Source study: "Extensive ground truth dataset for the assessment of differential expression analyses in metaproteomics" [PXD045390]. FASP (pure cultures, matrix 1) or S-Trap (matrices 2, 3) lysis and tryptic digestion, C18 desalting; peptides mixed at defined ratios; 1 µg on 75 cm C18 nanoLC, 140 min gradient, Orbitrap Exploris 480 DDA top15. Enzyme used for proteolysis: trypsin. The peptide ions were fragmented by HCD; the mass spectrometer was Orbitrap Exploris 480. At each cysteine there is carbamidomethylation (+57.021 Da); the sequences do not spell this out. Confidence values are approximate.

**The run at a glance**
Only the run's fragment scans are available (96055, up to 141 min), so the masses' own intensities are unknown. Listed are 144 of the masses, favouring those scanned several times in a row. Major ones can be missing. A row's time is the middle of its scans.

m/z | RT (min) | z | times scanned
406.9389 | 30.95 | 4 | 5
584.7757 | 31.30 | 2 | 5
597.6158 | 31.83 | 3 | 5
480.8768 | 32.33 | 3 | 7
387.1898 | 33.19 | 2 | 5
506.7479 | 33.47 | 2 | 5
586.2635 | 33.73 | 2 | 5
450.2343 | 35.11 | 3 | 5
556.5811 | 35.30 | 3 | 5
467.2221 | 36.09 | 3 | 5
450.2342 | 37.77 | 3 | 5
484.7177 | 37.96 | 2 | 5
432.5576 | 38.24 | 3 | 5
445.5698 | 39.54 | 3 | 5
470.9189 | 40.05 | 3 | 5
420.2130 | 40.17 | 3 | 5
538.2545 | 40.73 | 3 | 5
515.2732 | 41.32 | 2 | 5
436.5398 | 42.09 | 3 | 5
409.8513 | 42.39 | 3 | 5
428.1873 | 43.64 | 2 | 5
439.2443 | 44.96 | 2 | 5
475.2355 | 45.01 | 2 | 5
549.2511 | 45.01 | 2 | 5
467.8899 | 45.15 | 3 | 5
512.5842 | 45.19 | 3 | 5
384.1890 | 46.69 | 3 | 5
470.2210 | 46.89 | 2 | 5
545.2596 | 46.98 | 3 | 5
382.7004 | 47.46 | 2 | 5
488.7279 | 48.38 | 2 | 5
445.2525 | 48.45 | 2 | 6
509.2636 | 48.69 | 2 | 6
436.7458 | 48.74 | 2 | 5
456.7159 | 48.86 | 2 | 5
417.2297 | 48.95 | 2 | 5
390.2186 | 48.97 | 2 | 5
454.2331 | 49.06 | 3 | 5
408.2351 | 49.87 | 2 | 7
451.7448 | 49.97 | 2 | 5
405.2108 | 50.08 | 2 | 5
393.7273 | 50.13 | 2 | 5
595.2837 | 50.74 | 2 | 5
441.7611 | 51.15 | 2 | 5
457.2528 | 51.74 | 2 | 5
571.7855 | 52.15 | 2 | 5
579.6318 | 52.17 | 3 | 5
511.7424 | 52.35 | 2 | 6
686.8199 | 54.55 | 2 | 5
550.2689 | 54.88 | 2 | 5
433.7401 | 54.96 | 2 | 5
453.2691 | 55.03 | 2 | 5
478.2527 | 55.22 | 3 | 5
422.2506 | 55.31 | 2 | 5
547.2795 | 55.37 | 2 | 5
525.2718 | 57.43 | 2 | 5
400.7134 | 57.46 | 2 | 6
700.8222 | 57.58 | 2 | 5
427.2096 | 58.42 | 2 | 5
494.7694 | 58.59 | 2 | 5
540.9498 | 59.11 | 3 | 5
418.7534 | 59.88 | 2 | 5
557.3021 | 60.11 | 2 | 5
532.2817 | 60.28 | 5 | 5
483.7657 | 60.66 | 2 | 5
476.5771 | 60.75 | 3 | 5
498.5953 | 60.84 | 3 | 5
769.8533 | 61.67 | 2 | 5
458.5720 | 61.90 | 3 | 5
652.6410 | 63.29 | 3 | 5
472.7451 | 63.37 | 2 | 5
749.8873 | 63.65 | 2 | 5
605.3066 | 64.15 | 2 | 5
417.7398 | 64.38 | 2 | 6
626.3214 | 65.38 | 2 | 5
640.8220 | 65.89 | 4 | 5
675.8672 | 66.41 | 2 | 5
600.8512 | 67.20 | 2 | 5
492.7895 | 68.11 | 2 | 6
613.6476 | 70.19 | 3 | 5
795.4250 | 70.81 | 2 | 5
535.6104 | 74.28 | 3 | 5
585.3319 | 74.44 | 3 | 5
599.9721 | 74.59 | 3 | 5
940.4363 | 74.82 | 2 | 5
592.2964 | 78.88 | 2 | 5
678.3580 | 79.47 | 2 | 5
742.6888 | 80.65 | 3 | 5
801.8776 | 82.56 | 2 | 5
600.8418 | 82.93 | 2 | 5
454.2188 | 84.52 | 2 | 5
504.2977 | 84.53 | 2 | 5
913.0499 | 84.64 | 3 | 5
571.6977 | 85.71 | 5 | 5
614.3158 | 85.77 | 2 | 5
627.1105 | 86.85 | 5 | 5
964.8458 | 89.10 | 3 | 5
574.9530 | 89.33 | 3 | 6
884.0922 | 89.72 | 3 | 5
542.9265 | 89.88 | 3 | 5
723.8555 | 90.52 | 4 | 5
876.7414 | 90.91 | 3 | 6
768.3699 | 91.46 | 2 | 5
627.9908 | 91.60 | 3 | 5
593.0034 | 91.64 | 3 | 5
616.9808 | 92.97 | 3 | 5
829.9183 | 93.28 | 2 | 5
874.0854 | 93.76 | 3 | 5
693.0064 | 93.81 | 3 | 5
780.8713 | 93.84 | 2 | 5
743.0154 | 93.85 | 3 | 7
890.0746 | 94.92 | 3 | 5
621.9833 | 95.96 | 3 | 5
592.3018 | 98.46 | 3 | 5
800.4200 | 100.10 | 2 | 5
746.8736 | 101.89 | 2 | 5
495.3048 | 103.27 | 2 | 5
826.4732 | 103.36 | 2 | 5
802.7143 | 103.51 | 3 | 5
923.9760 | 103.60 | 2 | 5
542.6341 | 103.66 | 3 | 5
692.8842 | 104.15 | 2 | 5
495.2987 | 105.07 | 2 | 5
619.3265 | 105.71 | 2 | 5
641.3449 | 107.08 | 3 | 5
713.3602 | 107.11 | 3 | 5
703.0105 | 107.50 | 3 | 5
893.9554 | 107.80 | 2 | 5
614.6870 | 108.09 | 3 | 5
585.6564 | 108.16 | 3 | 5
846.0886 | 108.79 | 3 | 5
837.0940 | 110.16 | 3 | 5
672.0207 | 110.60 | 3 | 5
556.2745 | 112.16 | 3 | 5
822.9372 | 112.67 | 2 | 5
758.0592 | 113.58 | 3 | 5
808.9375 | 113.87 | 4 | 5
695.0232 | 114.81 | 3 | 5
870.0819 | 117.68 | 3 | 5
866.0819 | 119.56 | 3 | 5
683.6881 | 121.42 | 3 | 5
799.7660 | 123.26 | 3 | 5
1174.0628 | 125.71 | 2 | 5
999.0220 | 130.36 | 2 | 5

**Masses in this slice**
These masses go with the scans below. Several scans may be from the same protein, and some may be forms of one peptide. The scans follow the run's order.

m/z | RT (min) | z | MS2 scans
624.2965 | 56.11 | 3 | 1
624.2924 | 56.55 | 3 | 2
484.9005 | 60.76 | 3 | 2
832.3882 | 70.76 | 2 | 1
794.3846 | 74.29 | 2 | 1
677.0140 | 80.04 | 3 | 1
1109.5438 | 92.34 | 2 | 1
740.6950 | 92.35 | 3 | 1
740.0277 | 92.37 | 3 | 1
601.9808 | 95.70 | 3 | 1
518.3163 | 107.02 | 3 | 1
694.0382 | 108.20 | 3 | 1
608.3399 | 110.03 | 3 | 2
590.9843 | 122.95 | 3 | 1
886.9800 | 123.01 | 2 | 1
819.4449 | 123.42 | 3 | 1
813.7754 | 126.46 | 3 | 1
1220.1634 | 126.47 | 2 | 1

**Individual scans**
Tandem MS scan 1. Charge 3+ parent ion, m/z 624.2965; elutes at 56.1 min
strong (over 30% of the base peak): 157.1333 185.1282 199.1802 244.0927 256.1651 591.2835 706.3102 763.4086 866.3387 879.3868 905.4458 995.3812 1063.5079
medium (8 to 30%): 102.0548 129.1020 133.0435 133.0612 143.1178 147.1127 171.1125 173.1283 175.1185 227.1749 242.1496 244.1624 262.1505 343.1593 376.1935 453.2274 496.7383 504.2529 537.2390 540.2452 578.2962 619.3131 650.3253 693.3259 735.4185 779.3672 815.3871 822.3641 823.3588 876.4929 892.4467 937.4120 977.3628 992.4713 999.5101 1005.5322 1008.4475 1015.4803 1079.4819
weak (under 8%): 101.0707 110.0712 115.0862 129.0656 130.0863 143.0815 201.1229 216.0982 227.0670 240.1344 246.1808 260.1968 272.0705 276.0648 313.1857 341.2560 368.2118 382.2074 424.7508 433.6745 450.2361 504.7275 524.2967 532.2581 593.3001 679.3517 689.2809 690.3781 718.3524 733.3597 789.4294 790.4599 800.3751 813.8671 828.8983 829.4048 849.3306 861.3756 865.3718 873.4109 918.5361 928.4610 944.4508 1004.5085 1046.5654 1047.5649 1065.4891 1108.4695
ID: IIGDHGGIIECDSQNSR [firm]
Peak identities: 101.0707 is imm(Q), 102.0548 is imm(E), 110.0712 is imm(H), 133.0435 is imm(C(cam)), 175.1185 is y1, 199.1802 is a2, 227.1749 is b2, 262.1505 is y2, 376.1935 is y3, 382.2074 is b8(2+), 433.6745 is y7(2+), 504.2529 is y4, 591.2835 is y5, 593.3001 is b6, 650.3253 is b7, 689.2809 is y6-17, 706.3102 is y6, 735.4185 is a8, 763.4086 is b8, 866.3387 is y7, 876.4929 is b9, 995.3812 is y8, 1005.5322 is b10, 1108.4695 is y9
Further peaks fit a co-eluting peptide: AIALGEDQGM[+15.9949]VK, 2+, precursor 624.32. Ions: 147.1127 is y1, 185.1282 is b2, 246.1808 is y2, 256.1651 is b3, 450.2361 is y4, 578.2962 is y5, 693.3259 is y6, 822.3641 is y7, 879.3868 is y8, 992.4713 is y9, 1063.5079 is y10

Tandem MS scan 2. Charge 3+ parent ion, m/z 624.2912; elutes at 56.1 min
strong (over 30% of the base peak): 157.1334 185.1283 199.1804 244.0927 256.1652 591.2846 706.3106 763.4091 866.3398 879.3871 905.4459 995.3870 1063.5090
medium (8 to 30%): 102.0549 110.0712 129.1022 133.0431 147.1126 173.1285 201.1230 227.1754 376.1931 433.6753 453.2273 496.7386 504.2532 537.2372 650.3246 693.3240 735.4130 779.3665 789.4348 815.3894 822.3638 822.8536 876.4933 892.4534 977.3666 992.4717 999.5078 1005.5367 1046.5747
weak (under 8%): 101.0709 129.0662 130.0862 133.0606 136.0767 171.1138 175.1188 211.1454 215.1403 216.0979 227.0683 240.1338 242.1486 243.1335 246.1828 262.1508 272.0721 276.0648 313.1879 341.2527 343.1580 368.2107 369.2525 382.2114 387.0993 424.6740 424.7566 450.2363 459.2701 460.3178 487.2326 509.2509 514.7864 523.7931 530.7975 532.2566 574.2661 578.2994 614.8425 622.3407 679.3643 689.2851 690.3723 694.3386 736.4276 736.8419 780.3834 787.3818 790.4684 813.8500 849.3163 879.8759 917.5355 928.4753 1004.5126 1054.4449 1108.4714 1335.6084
The same precursor as scan 1 and at about the same time. Recurring here: scan 1's y3, y4, y5, y6, y7, y7(2+), y8 and y9.
ID: IIGDHGGIIECDSQNSR [good]
Peak identities: 101.0709 is imm(Q), 102.0549 is imm(E), 110.0712 is imm(H), 133.0431 is imm(C(cam)), 175.1188 is y1, 199.1804 is a2, 227.1754 is b2, 262.1508 is y2, 376.1931 is y3, 382.2114 is b8(2+), 424.6740 is y7-18(2+), 433.6753 is y7(2+), 504.2532 is y4, 591.2846 is y5, 650.3246 is b7, 689.2851 is y6-17, 706.3106 is y6, 735.4130 is a8, 763.4091 is b8, 813.8500 is y15-18(2+), 822.8536 is y15(2+), 849.3163 is y7-17, 866.3398 is y7, 876.4933 is b9, 879.3871 is y16(2+), 977.3666 is y8-18, 995.3870 is y8, 1005.5367 is b10, 1108.4714 is y9, 1335.6084 is y12
Further peaks fit a co-eluting peptide: AIALGEDQGM[+15.9949]VK, 2+, precursor 624.32. Ions: 147.1126 is y1, 185.1283 is b2, 246.1828 is y2, 256.1652 is b3, 369.2525 is b4, 450.2363 is y4, 578.2994 is y5, 693.3240 is y6, 822.3638 is y7, 992.4717 is y9, 1063.5090 is y10

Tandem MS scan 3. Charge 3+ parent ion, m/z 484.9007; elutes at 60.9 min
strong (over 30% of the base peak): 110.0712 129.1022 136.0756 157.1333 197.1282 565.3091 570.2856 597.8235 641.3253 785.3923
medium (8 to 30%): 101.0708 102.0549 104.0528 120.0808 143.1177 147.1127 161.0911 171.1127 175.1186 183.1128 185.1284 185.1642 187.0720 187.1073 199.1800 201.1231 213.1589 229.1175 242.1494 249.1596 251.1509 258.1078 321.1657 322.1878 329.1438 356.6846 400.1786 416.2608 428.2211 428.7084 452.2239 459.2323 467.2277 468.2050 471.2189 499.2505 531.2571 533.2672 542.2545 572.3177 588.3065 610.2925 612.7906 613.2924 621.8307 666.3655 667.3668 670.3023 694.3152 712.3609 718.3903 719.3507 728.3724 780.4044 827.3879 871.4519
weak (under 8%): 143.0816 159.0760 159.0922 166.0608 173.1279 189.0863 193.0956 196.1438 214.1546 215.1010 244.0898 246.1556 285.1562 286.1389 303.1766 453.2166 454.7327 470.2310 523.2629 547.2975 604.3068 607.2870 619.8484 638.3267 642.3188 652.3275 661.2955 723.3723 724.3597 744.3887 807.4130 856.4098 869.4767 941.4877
ID: LDYSGHGLSGGSFR [firm]
Peak identities: 110.0712 is imm(H), 120.0808 is imm(F), 136.0756 is imm(Y), 175.1186 is y1, 201.1231 is a2, 229.1175 is b2, 322.1878 is y2, 459.2323 is y9(2+), 523.2629 is y5, 531.2571 is y11(2+), 610.2925 is y6, 612.7906 is y12(2+), 613.2924 is y12(2+) isotope, 661.2955 is y13-18(2+), 670.3023 is y13(2+), 723.3723 is y7, 780.4044 is y8

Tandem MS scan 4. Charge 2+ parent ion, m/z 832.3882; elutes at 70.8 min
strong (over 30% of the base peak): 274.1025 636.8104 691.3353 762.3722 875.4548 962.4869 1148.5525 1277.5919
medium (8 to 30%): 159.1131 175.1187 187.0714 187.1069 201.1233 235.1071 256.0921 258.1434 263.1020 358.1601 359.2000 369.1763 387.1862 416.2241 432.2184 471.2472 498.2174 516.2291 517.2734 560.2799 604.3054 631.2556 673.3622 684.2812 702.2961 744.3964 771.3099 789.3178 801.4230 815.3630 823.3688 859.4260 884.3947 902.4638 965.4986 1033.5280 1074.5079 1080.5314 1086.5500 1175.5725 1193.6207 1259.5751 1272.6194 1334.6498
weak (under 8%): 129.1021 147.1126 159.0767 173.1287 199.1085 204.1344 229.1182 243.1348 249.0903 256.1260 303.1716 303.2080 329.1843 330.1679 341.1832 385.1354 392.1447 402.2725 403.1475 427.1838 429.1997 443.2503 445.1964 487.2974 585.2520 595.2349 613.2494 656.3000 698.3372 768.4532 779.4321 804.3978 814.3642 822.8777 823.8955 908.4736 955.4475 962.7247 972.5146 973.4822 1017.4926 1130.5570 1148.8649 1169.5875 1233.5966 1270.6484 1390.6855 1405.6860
ID: DASLEDASIASSTGPSR [firm]
Peak identities: 159.0767 is a2, 173.1287 is internal-SL-28, 175.1187 is y1, 187.0714 is b2, 201.1233 is internal-SL, 243.1348 is internal-LE, 256.0921 is b3-18, 274.1025 is b3, 330.1679 is internal-SLE, 358.1601 is internal-LED, 359.2000 is y3, 369.1763 is b4-18, 387.1862 is b4, 403.1475 is internal-EDAS, 416.2241 is y4, 429.1997 is internal-LEDA, 498.2174 is b5-18, 516.2291 is b5, 517.2734 is y5, 604.3054 is y6, 613.2494 is b6-18, 631.2556 is b6, 684.2812 is b7-18, 691.3353 is y7, 702.2961 is b7, 762.3722 is y8, 771.3099 is b8-18, 789.3178 is b8, 875.4548 is y9, 884.3947 is b9-18, 962.4869 is y10, 1033.5280 is y11, 1148.5525 is y12, 1259.5751 is y13-18, 1277.5919 is y13, 1390.6855 is y14

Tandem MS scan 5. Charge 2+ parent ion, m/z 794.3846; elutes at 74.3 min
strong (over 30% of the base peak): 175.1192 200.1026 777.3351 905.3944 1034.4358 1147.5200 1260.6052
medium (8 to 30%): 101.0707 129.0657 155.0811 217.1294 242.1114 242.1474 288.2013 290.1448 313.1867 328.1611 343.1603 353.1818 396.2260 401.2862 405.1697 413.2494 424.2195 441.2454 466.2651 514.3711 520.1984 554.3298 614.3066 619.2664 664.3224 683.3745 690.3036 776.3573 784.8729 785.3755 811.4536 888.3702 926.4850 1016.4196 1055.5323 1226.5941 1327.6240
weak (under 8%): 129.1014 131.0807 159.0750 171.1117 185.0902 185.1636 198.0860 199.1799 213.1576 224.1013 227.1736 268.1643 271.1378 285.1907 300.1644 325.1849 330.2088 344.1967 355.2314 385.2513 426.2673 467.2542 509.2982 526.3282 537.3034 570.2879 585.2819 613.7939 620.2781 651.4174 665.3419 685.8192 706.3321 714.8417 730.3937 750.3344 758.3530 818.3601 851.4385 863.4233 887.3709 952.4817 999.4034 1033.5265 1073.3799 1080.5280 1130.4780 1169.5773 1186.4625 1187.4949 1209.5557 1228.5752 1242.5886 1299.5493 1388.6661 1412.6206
ID: GAAQLLEQSAVDDDR [firm]
Peak identities: 101.0707 is a2, 129.0657 is b2, 131.0807 is internal-SA-28, 159.0750 is internal-SA, 171.1117 is internal-AV, 175.1192 is y1, 199.1799 is internal-LL-28, 200.1026 is b3, 227.1736 is internal-LL, 242.1474 is internal-QL, 271.1378 is internal-AAQ, 290.1448 is y2, 300.1644 is a4, 313.1867 is internal-AQL, 328.1611 is b4, 355.2314 is internal-QLL, 405.1697 is y3, 413.2494 is a5, 424.2195 is b5-17, 426.2673 is internal-AQLL, 441.2454 is b5, 520.1984 is y4, 537.3034 is b6-17, 554.3298 is b6, 619.2664 is y5, 683.3745 is b7, 690.3036 is y6, 777.3351 is y7, 785.3755 is parent-18(2+), 888.3702 is y8-17, 905.3944 is y8, 1016.4196 is y9-18, 1034.4358 is y9, 1147.5200 is y10, 1242.5886 is y11-18, 1260.6052 is y11, 1388.6661 is y12

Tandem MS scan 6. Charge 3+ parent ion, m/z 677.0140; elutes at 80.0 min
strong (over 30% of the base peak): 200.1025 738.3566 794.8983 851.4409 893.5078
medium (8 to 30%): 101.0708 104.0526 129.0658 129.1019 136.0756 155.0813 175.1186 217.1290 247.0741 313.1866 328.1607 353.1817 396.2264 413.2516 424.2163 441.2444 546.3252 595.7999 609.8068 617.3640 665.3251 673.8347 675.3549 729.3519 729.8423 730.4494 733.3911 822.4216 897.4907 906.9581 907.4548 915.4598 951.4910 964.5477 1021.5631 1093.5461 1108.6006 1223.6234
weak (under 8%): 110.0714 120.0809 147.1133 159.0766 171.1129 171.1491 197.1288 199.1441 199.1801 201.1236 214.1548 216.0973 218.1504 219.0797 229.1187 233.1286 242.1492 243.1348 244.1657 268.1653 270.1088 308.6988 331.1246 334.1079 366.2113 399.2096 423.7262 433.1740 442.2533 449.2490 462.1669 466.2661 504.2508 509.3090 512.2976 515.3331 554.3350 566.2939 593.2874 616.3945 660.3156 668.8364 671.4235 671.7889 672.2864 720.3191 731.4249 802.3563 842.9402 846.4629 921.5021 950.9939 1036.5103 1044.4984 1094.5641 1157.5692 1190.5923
Compared with scan 5, this peptide measures about 441.27 Da heavier. Shared peaks include that scan's b2, b3, b4, b5, b6 and y1. Shifted by that mass: that scan's y2 to 731.4249 (y6 here).
ID: GAAQLLEQSAVDDDRALTR [firm]
Peak identities: 101.0708 is a2, 129.0658 is b2, 159.0766 is internal-SA, 171.1129 is internal-AV, 175.1186 is y1, 200.1025 is b3, 214.1548 is internal-QL-28, 216.0973 is internal-QS, 242.1492 is internal-QL, 243.1348 is internal-LE, 308.6988 is y5(2+), 313.1866 is internal-AQL, 328.1607 is b4, 366.2113 is y6(2+), 413.2516 is a5, 423.7262 is y7(2+), 424.2163 is b5-17, 441.2444 is b5, 554.3350 is b6, 566.2939 is y10(2+), 609.8068 is y11(2+), 616.3945 is y5, 665.3251 is y12-17(2+), 673.8347 is y12(2+), 729.3519 is y13-18(2+), 729.8423 is y13-17(2+), 731.4249 is y6, 738.3566 is y13(2+), 794.8983 is y14(2+), 851.4409 is y15(2+), 906.9581 is y16-17(2+), 907.4548 is y16-17(2+) isotope, 915.4598 is y16(2+), 950.9939 is y17(2+), 951.4910 is b10-18

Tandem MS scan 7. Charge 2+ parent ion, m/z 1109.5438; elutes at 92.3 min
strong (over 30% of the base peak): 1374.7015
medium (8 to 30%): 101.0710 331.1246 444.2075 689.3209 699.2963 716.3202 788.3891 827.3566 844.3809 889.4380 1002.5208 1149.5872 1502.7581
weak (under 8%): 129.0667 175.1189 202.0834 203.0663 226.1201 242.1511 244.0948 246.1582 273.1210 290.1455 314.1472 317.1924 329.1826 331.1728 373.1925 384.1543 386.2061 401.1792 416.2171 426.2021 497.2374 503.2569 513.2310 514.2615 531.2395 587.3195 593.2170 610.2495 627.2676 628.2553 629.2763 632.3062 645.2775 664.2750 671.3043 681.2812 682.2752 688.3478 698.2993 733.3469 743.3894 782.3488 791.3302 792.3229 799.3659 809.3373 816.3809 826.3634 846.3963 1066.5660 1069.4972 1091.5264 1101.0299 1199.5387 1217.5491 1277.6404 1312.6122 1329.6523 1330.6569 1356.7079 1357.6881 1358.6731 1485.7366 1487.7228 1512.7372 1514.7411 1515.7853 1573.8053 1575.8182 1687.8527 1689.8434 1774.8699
ID: SDQLSNAQPQFLTVGEGEAAR [firm]
Peak identities: 101.0710 is imm(Q), 175.1189 is y1, 202.0834 is internal-SN, 203.0663 is b2, 226.1201 is internal-QP, 242.1511 is internal-QL, 244.0948 is internal-DQ, 246.1582 is y2, 273.1210 is internal-SNA, 314.1472 is internal-NAQ, 317.1924 is y3, 329.1826 is internal-QLS, 331.1246 is b3, 386.2061 is internal-LSNA, 401.1792 is internal-SNAQ, 416.2171 is a4, 426.2021 is b4-18, 444.2075 is b4, 503.2569 is y5, 513.2310 is b5-18, 531.2395 is b5, 587.3195 is internal-PQFLT, 627.2676 is b6-18, 628.2553 is b6-17, 632.3062 is y6, 645.2775 is b6, 671.3043 is y7-18, 689.3209 is y7, 699.2963 is b7-17, 716.3202 is b7, 788.3891 is y8, 816.3809 is a8, 826.3634 is b8-18, 827.3566 is b8-17, 844.3809 is b8, 889.4380 is y9, 1002.5208 is y10, 1069.4972 is b10, 1101.0299 is parent-17(2+), 1149.5872 is y11, 1199.5387 is b11-17, 1277.6404 is y12, 1312.6122 is b12-17, 1329.6523 is b12, 1330.6569 is b12 isotope, 1357.6881 is y13-17, 1374.7015 is y13, 1485.7366 is y14-17, 1502.7581 is y14, 1512.7372 is b14-17, 1573.8053 is y15, 1687.8527 is y16, 1774.8699 is y17

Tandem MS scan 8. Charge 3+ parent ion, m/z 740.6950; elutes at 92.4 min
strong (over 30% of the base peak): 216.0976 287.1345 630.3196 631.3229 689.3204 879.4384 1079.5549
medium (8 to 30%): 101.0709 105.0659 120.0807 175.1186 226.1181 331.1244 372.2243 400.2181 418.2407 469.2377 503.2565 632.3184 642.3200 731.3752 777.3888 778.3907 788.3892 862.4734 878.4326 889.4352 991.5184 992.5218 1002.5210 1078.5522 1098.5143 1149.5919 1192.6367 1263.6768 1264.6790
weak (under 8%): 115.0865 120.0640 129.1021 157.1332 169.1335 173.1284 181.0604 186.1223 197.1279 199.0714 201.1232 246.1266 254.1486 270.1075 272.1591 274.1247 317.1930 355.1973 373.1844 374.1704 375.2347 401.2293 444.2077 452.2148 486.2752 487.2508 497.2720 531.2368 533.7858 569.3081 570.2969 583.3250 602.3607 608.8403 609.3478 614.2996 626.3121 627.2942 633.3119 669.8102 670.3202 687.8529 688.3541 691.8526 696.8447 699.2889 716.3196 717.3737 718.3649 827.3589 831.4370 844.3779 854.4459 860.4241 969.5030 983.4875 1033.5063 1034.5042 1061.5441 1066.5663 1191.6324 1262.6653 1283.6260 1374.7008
ID: SDQLSNAQPQFLTVGEGEAAR via the M+2 peak [good]
Peak identities: 101.0709 is imm(Q), 120.0807 is imm(F), 175.1186 is y1, 317.1930 is y3, 331.1244 is b3, 373.1844 is internal-PQF, 444.2077 is b4, 503.2565 is y5, 531.2368 is b5, 630.3196 is y12-18(2+), 687.8529 is y13(2+), 688.3541 is y13(2+) isotope, 689.3204 is y7, 699.2889 is b7-17, 716.3196 is b7, 778.3907 is y15-18(2+), 788.3892 is y8, 827.3589 is b8-17, 844.3779 is b8, 889.4352 is y9, 1002.5210 is y10, 1149.5919 is y11, 1374.7008 is y13

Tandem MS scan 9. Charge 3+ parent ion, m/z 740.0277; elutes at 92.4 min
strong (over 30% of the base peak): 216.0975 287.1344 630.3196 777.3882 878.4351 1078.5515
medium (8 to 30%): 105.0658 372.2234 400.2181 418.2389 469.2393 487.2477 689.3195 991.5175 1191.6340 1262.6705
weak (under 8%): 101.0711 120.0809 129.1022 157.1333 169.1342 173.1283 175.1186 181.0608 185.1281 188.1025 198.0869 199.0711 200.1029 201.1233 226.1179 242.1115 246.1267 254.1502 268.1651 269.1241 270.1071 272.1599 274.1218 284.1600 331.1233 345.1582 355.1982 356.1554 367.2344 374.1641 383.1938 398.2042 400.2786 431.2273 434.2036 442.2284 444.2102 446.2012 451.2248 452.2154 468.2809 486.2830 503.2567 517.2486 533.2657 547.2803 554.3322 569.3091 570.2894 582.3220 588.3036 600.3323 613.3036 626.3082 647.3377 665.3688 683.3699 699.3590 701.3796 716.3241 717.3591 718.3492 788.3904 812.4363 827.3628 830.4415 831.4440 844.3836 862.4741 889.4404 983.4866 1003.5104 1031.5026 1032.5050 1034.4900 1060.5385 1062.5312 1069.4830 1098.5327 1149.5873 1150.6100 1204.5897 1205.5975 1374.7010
Same neutral mass as scan 7, in a different charge state and at about the same time. The peaks in common include scan 7's b10, y1, y5, y7, y8, y9, y11 and y13.
ID: SDQLSNAQPQFLTVGEGEAAR [fair] or SQDLSNAQPQFLTVGEGEAAR [speculative]
These differ by one swap of neighbours.
Peak identities, taking the likeliest candidate: 101.0711 is imm(Q), 120.0809 is imm(F), 175.1186 is y1, 331.1233 is b3, 345.1582 is y7(2+), 444.2102 is b4, 503.2567 is y5, 630.3196 is y12-18(2+), 689.3195 is y7, 716.3241 is b7, 788.3904 is y8, 827.3628 is b8-17, 844.3836 is b8, 889.4404 is y9, 1069.4830 is b10, 1149.5873 is y11, 1374.7010 is y13
Further peaks fit a co-eluting peptide: SQAISLTFPDGSVR, 2+, precursor 739.39. Ions: 216.0975 is b2, 287.1344 is b3, 400.2181 is b4, 418.2389 is y4, 487.2477 is b5, 533.2657 is y5, 600.3323 is b6, 701.3796 is b7, 777.3882 is y7, 878.4351 is y8, 991.5175 is y9, 1078.5515 is y10, 1191.6340 is y11, 1204.5897 is b12, 1262.6705 is y12

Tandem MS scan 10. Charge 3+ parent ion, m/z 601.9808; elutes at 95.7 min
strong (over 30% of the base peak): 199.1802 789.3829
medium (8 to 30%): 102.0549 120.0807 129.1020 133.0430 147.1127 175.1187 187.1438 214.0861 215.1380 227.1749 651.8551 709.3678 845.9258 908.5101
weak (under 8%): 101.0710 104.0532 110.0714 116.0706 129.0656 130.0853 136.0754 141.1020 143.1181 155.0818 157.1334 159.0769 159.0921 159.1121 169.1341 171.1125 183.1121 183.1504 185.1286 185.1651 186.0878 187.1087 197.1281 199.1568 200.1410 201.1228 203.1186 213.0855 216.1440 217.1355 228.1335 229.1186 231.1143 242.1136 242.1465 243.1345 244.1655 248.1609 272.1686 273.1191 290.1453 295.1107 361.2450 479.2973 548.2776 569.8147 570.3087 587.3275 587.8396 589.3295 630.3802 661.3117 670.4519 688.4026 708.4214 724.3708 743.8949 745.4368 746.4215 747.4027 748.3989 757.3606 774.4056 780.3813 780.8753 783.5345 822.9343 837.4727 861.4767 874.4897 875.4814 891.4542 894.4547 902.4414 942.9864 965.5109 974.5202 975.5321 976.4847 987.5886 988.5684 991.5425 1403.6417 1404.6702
ID: LICDETDRIVSLVDR [firm]
Peak identities: 102.0549 is imm(E), 133.0430 is imm(C(cam)), 159.1121 is internal-VS-28, 175.1187 is y1, 183.1121 is internal-SL-18, 187.1087 is internal-VS, 199.1802 is a2, 201.1228 is internal-SL, 227.1749 is b2, 273.1191 is y2-17, 290.1453 is y2, 479.2973 is y8(2+), 587.3275 is y10(2+), 589.3295 is y5, 651.8551 is y11(2+), 688.4026 is y6, 709.3678 is y12(2+), 780.3813 is y13-18(2+), 780.8753 is y13-17(2+), 789.3829 is y13(2+), 845.9258 is y14(2+)

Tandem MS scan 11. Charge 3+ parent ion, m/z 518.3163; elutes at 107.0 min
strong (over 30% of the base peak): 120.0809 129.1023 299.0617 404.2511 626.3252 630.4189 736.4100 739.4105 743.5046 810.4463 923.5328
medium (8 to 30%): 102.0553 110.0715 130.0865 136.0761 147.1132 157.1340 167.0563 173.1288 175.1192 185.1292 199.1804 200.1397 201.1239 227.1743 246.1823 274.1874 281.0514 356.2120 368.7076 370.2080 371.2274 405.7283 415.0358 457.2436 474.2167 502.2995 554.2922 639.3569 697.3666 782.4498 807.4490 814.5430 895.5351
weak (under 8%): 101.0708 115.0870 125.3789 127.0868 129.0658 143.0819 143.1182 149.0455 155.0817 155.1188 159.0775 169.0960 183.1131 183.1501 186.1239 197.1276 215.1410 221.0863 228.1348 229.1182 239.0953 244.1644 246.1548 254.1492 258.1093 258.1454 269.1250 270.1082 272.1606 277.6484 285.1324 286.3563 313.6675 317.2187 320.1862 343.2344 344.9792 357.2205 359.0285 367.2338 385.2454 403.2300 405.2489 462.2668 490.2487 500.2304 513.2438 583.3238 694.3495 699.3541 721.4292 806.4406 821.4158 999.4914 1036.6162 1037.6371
ID: LSRPGDIALLLSAVK [tentative] or LSRPGDIALLISAVK [tentative]
The I/L forms fit the peaks equally well.
Peak identities, taking the likeliest candidate: 127.0868 is internal-PG-28, 129.1023 is y1-18, 130.0865 is y1-17, 147.1132 is y1, 155.0817 is internal-PG, 157.1340 is internal-IA-28, 159.0775 is internal-SA, 173.1288 is a2, 183.1131 is b2-18, 185.1292 is internal-IA, 199.1804 is internal-LL-28, 201.1239 is b2, 227.1743 is internal-LL, 229.1182 is internal-DI, 246.1823 is y2, 254.1492 is internal-LSA-18, 258.1454 is internal-SAV, 270.1082 is internal-PGD, 272.1606 is internal-LSA, 313.6675 is b6(2+), 317.2187 is y3, 370.2080 is b7(2+), 371.2274 is internal-LSAV, 385.2454 is internal-LLSA, 404.2511 is y4, 405.7283 is b8(2+), 462.2668 is b9(2+), 626.3252 is b6, 630.4189 is y6, 739.4105 is b7, 743.5046 is y7, 782.4498 is a8, 810.4463 is b8, 814.5430 is y8, 895.5351 is a9, 923.5328 is b9, 1036.6162 is b10
Further peaks fit a co-eluting peptide: AKQEPLTVFHSALENIAPHVEVR, 5+, precursor 517.88. Ions: 175.1192 is y1, 200.1397 is b2, 274.1874 is y2, 403.2300 is y3, 457.2436 is b4, 502.2995 is y4, 554.2922 is b5, 639.3569 is y5, 736.4100 is y6, 807.4490 is y7

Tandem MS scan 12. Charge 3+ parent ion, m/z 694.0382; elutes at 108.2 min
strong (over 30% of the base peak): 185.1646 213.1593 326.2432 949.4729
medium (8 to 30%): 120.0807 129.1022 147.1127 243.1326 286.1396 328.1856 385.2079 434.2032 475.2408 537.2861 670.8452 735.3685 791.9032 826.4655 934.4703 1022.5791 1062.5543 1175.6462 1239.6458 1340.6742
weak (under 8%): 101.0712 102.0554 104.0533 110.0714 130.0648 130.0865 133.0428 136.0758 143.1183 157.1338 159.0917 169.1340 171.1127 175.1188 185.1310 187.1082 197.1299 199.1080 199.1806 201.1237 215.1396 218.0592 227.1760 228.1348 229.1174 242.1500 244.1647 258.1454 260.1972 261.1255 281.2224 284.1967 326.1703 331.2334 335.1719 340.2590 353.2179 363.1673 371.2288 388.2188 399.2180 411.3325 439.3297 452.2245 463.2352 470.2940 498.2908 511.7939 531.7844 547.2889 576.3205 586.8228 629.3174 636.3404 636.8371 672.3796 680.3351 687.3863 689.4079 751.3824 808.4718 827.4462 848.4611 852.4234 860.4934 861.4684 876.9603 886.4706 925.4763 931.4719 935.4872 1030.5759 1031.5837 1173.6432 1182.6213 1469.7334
ID: VLDGIIETGCPVHILQGMK [firm]
Peak identities: 101.0712 is imm(Q), 102.0554 is imm(E), 104.0533 is imm(M), 110.0714 is imm(H), 129.1022 is y1-18, 130.0865 is y1-17, 133.0428 is imm(C(cam)), 143.1183 is internal-GI-28, 147.1127 is y1, 169.1340 is internal-PV-28, 171.1127 is internal-GI, 185.1646 is a2, 197.1299 is internal-PV, 199.1806 is internal-II-28, 201.1237 is internal-LD-28, 213.1593 is b2, 215.1396 is internal-IE-28, 218.0592 is internal-GC, 227.1760 is internal-II, 229.1174 is internal-LD, 242.1500 is internal-LQ, 243.1326 is internal-IE, 261.1255 is y2-17, 284.1967 is internal-GII, 286.1396 is internal-LDG, 328.1856 is b3, 335.1719 is y3, 385.2079 is b4, 463.2352 is y4, 470.2940 is a5, 498.2908 is b5, 511.7939 is y9(2+), 576.3205 is y5, 670.8452 is y12(2+), 672.3796 is y6-17, 689.4079 is y6, 735.3685 is y13(2+), 791.9032 is y14(2+), 826.4655 is y7, 848.4611 is y15(2+), 876.9603 is y16(2+), 925.4763 is y17-18(2+), 934.4703 is y17(2+), 1022.5791 is y9, 1182.6213 is y10, 1239.6458 is y11, 1340.6742 is y12, 1469.7334 is y13
Further peaks fit a co-eluting peptide: VLILPTALDNYR, 2+, precursor 694.40. Ions: 175.1188 is y1, 326.2432 is b3, 439.3297 is b4, 452.2245 is y3, 680.3351 is y5, 852.4234 is y7, 949.4729 is y8, 1062.5543 is y9, 1175.6462 is y10

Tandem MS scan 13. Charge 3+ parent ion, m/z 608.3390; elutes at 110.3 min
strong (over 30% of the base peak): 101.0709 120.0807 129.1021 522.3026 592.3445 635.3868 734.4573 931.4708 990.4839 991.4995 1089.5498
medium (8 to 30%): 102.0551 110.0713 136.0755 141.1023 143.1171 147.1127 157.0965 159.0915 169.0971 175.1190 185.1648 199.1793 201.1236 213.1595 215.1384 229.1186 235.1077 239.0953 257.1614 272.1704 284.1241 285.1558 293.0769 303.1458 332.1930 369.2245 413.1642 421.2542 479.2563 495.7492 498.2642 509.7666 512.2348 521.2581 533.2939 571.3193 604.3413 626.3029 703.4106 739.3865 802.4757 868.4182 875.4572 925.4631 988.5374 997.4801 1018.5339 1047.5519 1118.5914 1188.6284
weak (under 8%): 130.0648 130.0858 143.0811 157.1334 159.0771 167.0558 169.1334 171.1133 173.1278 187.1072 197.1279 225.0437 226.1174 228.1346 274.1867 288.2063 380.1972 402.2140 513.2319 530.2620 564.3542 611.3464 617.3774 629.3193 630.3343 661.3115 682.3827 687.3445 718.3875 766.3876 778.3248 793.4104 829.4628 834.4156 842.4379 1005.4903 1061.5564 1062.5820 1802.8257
ID: LVEHLPADDVVLTFVR [firm]
Peak identities: 102.0551 is imm(E), 110.0713 is imm(H), 120.0807 is imm(F), 175.1190 is y1, 185.1648 is a2, 213.1595 is b2, 257.1614 is y2-17, 274.1867 is y2, 284.1241 is internal-PAD, 421.2542 is y3, 479.2563 is b4, 495.7492 is b9(2+), 522.3026 is y4, 592.3445 is b5, 617.3774 is y5-18, 635.3868 is y5, 734.4573 is y6, 875.4572 is b8, 990.4839 is b9, 1061.5564 is a10, 1089.5498 is b10, 1188.6284 is b11

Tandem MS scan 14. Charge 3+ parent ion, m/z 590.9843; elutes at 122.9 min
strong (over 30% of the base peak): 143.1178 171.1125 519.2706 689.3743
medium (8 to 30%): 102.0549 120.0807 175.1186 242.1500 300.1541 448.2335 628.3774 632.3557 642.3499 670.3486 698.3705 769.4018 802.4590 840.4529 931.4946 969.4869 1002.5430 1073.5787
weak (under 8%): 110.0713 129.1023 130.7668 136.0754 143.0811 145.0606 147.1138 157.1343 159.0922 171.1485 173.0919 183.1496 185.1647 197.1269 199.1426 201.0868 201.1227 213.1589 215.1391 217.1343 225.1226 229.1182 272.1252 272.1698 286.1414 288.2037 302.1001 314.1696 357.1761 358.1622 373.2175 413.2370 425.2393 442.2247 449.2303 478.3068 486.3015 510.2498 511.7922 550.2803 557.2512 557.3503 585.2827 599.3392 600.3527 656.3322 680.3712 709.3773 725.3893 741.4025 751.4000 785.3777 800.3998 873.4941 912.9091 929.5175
ID: AVELDGLAAELGLACIR [firm]
Peak identities: 102.0549 is imm(E), 143.0811 is internal-AA, 143.1178 is a2, 171.1125 is b2, 173.0919 is internal-AE-28, 175.1186 is y1, 201.0868 is internal-AE, 201.1227 is internal-VE-28, 229.1182 is internal-VE, 242.1500 is internal-GLA, 272.1252 is internal-AAE, 286.1414 is internal-LDG, 288.2037 is y2, 300.1541 is b3, 314.1696 is internal-AEL, 357.1761 is internal-DGLA, 358.1622 is internal-ELD, 413.2370 is b4, 448.2335 is y3, 510.2498 is b5-18, 519.2706 is y4, 585.2827 is b6, 632.3557 is y5, 680.3712 is b7-18, 689.3743 is y6, 698.3705 is b7, 751.4000 is b8-18, 769.4018 is b8, 802.4590 is y7, 840.4529 is b9, 931.4946 is y8, 969.4869 is b10, 1002.5430 is y9, 1073.5787 is y10

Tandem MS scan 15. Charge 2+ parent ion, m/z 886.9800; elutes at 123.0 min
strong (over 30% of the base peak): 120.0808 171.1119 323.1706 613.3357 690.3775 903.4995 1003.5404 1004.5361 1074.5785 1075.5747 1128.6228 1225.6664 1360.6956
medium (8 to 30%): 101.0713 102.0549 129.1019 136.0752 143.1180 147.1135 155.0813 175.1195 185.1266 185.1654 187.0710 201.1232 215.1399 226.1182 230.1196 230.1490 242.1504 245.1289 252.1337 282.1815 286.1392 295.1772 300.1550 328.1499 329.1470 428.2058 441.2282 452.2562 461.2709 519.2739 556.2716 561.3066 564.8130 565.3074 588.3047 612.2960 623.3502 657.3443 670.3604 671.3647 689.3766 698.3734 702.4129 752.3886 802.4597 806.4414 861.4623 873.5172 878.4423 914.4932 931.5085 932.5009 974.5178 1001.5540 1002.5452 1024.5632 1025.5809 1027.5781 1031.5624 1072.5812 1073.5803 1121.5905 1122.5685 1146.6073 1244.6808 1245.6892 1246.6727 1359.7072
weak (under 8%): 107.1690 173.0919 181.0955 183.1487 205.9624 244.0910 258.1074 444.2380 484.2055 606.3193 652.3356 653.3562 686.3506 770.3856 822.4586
ID: AVELDGLAAELGLACIR via the M+2 peak [firm]
Peak identities: 102.0549 is imm(E), 143.1180 is a2, 171.1119 is b2, 175.1195 is y1, 242.1504 is internal-GLA, 286.1392 is internal-LDG, 300.1550 is b3, 519.2739 is y4, 613.3357 is y12-18(2+), 689.3766 is y6, 690.3775 is y6 isotope, 698.3734 is b7, 802.4597 is y7, 914.4932 is y8-17, 931.5085 is y8, 1002.5452 is y9, 1003.5404 is y9 isotope, 1004.5361 is y9 2nd isotope, 1073.5803 is y10, 1074.5785 is y10 isotope, 1075.5747 is y10 2nd isotope, 1121.5905 is b12-18, 1225.6664 is y12-18

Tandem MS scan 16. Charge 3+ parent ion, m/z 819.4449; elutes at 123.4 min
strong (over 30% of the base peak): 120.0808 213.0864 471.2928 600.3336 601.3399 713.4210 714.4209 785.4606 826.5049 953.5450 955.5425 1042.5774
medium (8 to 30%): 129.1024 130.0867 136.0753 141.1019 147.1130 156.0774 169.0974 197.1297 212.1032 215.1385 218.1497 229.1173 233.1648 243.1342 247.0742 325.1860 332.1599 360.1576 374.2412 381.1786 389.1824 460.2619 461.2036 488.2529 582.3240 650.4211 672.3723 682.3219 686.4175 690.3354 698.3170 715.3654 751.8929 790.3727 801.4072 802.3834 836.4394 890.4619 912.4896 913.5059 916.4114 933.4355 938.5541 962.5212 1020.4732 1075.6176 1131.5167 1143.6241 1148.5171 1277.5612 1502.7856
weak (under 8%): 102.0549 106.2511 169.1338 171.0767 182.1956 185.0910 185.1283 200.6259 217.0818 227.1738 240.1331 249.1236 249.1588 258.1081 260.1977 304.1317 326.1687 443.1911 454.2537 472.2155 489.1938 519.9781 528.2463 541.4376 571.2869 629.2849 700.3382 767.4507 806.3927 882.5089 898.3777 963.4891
ID: LAGM[+15.9949]VLIAPAPDFTSELIEPNLK via the M+1 peak [firm]
Peak identities: 102.0549 is imm(E), 120.0808 is imm(F), 129.1024 is y1-18, 130.0867 is y1-17, 141.1019 is internal-AP-28, 147.1130 is y1, 169.0974 is internal-AP, 185.0910 is internal-PD-28, 185.1283 is b2, 212.1032 is internal-PN, 213.0864 is internal-PD, 215.1385 is internal-EL-28, 217.0818 is internal-SE, 227.1738 is internal-LI, 240.1331 is internal-APA, 243.1342 is internal-EL, 249.1236 is internal-FT, 260.1977 is y2, 304.1317 is internal-GM[+15.9949]V, 325.1860 is b4-64, 360.1576 is internal-PDF, 374.2412 is y3, 381.1786 is internal-PAPD, 389.1824 is b4, 460.2619 is a5, 461.2036 is internal-PDFT, 471.2928 is y4, 488.2529 is b5, 528.2463 is internal-PAPDF, 582.3240 is y5-18, 600.3336 is y5, 601.3399 is b6, 650.4211 is b7-64, 713.4210 is y6, 714.4209 is b7, 751.8929 is y13(2+), 767.4507 is b8-18, 785.4606 is b8, 826.5049 is y7, 882.5089 is b9, 953.5450 is b10, 955.5425 is y8, 1042.5774 is y9, 1143.6241 is y10, 1502.7856 is y13

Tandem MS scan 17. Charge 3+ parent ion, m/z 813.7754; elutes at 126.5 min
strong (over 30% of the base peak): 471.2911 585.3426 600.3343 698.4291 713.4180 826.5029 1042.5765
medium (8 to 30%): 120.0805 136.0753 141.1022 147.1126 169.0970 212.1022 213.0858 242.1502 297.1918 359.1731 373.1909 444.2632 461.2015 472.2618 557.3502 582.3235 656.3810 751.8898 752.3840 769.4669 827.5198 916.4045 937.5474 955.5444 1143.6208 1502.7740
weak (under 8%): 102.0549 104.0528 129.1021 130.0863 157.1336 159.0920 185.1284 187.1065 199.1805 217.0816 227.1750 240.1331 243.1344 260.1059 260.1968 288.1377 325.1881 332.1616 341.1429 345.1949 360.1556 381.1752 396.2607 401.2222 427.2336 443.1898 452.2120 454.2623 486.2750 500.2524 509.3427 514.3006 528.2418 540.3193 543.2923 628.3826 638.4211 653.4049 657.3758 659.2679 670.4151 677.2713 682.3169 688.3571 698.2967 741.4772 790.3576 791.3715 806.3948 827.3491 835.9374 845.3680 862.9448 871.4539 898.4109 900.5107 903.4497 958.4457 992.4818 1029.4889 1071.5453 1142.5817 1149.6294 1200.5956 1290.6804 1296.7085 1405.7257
ID: LAGMVLIAPAPDFTSELIEPNLK [firm]
Peak identities: 102.0549 is imm(E), 104.0528 is imm(M), 120.0805 is imm(F), 129.1021 is y1-18, 130.0863 is y1-17, 141.1022 is internal-AP-28, 147.1126 is y1, 157.1336 is a2, 169.0970 is internal-AP, 185.1284 is b2, 199.1805 is internal-LI-28, 212.1022 is internal-PN, 213.0858 is internal-PD, 217.0816 is internal-SE, 227.1750 is internal-LI, 240.1331 is internal-APA, 242.1502 is b3, 243.1344 is internal-EL, 260.1059 is internal-AGM, 260.1968 is y2, 288.1377 is internal-GMV, 325.1881 is internal-PNL, 341.1429 is internal-EPN, 345.1949 is a4, 359.1731 is internal-AGMV, 360.1556 is internal-PDF, 373.1909 is b4, 381.1752 is internal-PAPD, 401.2222 is internal-GMVL, 444.2632 is a5, 454.2623 is y4-17, 461.2015 is internal-PDFT, 471.2911 is y4, 472.2618 is b5, 528.2418 is internal-PAPDF, 557.3502 is a6, 582.3235 is y5-18, 585.3426 is b6, 600.3343 is y5, 698.4291 is b7, 713.4180 is y6, 751.8898 is y13(2+), 769.4669 is b8, 826.5029 is y7, 835.9374 is y15(2+), 862.9448 is y16-17(2+), 871.4539 is y16(2+), 937.5474 is b10, 955.5444 is y8, 1042.5765 is y9, 1143.6208 is y10, 1149.6294 is b12, 1290.6804 is y11, 1296.7085 is b13, 1405.7257 is y12, 1502.7740 is y13

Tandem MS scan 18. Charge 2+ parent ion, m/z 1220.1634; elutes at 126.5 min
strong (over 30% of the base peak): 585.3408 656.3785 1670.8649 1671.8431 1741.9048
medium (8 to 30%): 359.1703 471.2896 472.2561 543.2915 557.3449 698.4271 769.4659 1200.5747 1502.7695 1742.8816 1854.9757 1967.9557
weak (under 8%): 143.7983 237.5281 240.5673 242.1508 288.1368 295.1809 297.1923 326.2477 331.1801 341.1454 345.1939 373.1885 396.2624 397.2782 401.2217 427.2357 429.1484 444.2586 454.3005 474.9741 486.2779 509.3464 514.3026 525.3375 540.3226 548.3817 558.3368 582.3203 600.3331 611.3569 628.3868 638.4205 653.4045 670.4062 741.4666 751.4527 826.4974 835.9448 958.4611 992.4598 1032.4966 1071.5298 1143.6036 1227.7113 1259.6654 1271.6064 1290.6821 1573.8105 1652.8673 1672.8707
Same neutral mass as scan 17, at another charge and at about the same time. The peaks in common include that scan's b8, y4, y5, y7, y10, y11, y13 and y15(2+).
ID: LAGMVLIAPAPDFTSELIEPNLK [firm]
Peak identities: 242.1508 is b3, 288.1368 is internal-GMV, 341.1454 is internal-EPN, 345.1939 is a4, 373.1885 is b4, 397.2782 is internal-VLIA, 401.2217 is internal-GMVL, 471.2896 is y4, 472.2561 is b5, 557.3449 is a6, 582.3203 is y5-18, 585.3408 is b6, 600.3331 is y5, 698.4271 is b7, 741.4666 is a8, 751.4527 is b8-18, 769.4659 is b8, 826.4974 is y7, 835.9448 is y15(2+), 1143.6036 is y10, 1290.6821 is y11, 1502.7695 is y13, 1573.8105 is y14, 1652.8673 is y15-18, 1670.8649 is y15, 1741.9048 is y16, 1854.9757 is y17

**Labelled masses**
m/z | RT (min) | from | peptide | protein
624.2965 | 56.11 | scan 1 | IIGDHGGIIECDSQNSR | ntrB
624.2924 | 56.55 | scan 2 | IIGDHGGIIECDSQNSR | ntrB
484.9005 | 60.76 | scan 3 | LDYSGHGLSGGSFR | Palmitoyl-protein thioesterase ABHD10, mitochondrial (Q1MMP7)
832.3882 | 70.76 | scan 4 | DASLEDASIASSTGPSR | ntrB
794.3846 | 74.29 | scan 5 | GAAQLLEQSAVDDDR | ntrB
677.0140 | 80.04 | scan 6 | GAAQLLEQSAVDDDRALTR | ntrB
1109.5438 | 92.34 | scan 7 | SDQLSNAQPQFLTVGEGEAAR | Palmitoyl-protein thioesterase ABHD10, mitochondrial (Q1MMP7)
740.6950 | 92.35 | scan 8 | SDQLSNAQPQFLTVGEGEAAR via the M+2 peak | Palmitoyl-protein thioesterase ABHD10, mitochondrial (Q1MMP7)
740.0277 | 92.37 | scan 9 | SDQLSNAQPQFLTVGEGEAAR (uncertain) | Palmitoyl-protein thioesterase ABHD10, mitochondrial (Q1MMP7), if the peptide is right
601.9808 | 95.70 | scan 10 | LICDETDRIVSLVDR | ntrB
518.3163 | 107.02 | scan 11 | LSRPGDIALLLSAVK (I or L uncertain) | Palmitoyl-protein thioesterase ABHD10, mitochondrial (Q1MMP7)
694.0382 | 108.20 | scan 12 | VLDGIIETGCPVHILQGMK | Palmitoyl-protein thioesterase ABHD10, mitochondrial (Q1MMP7)
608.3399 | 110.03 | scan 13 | LVEHLPADDVVLTFVR | Palmitoyl-protein thioesterase ABHD10, mitochondrial (Q1MMP7)
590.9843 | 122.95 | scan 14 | AVELDGLAAELGLACIR | Palmitoyl-protein thioesterase ABHD10, mitochondrial (Q1MMP7)
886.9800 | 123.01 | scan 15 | AVELDGLAAELGLACIR via the M+2 peak | Palmitoyl-protein thioesterase ABHD10, mitochondrial (Q1MMP7)
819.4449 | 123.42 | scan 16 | LAGM[+15.9949]VLIAPAPDFTSELIEPNLK via the M+1 peak | Palmitoyl-protein thioesterase ABHD10, mitochondrial (Q1MMP7)
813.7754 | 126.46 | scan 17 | LAGMVLIAPAPDFTSELIEPNLK | Palmitoyl-protein thioesterase ABHD10, mitochondrial (Q1MMP7)
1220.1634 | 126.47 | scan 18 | LAGMVLIAPAPDFTSELIEPNLK | Palmitoyl-protein thioesterase ABHD10, mitochondrial (Q1MMP7)

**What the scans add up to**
- Scans 1, 2, 4, 5, 6 and 10: 5 peptides of histidine kinase (ntrB, Q1MH19, Rhizobium johnstonii). These scans cover residues 162-195, 340-356 and 368-384 of its 384 residues.
- Scans 3, 7, 8, 11, 12, 13, 14, 15, 16, 17 and 18: 7 peptides of Palmitoyl-protein thioesterase ABHD10, mitochondrial (RL0265, Q1MMP7, Rhizobium johnstonii). These scans cover residues 2-22, 55-85, 135-157, 196-214, 226-241 and 247-261 of its 274 residues. Scan 9 may belong here too.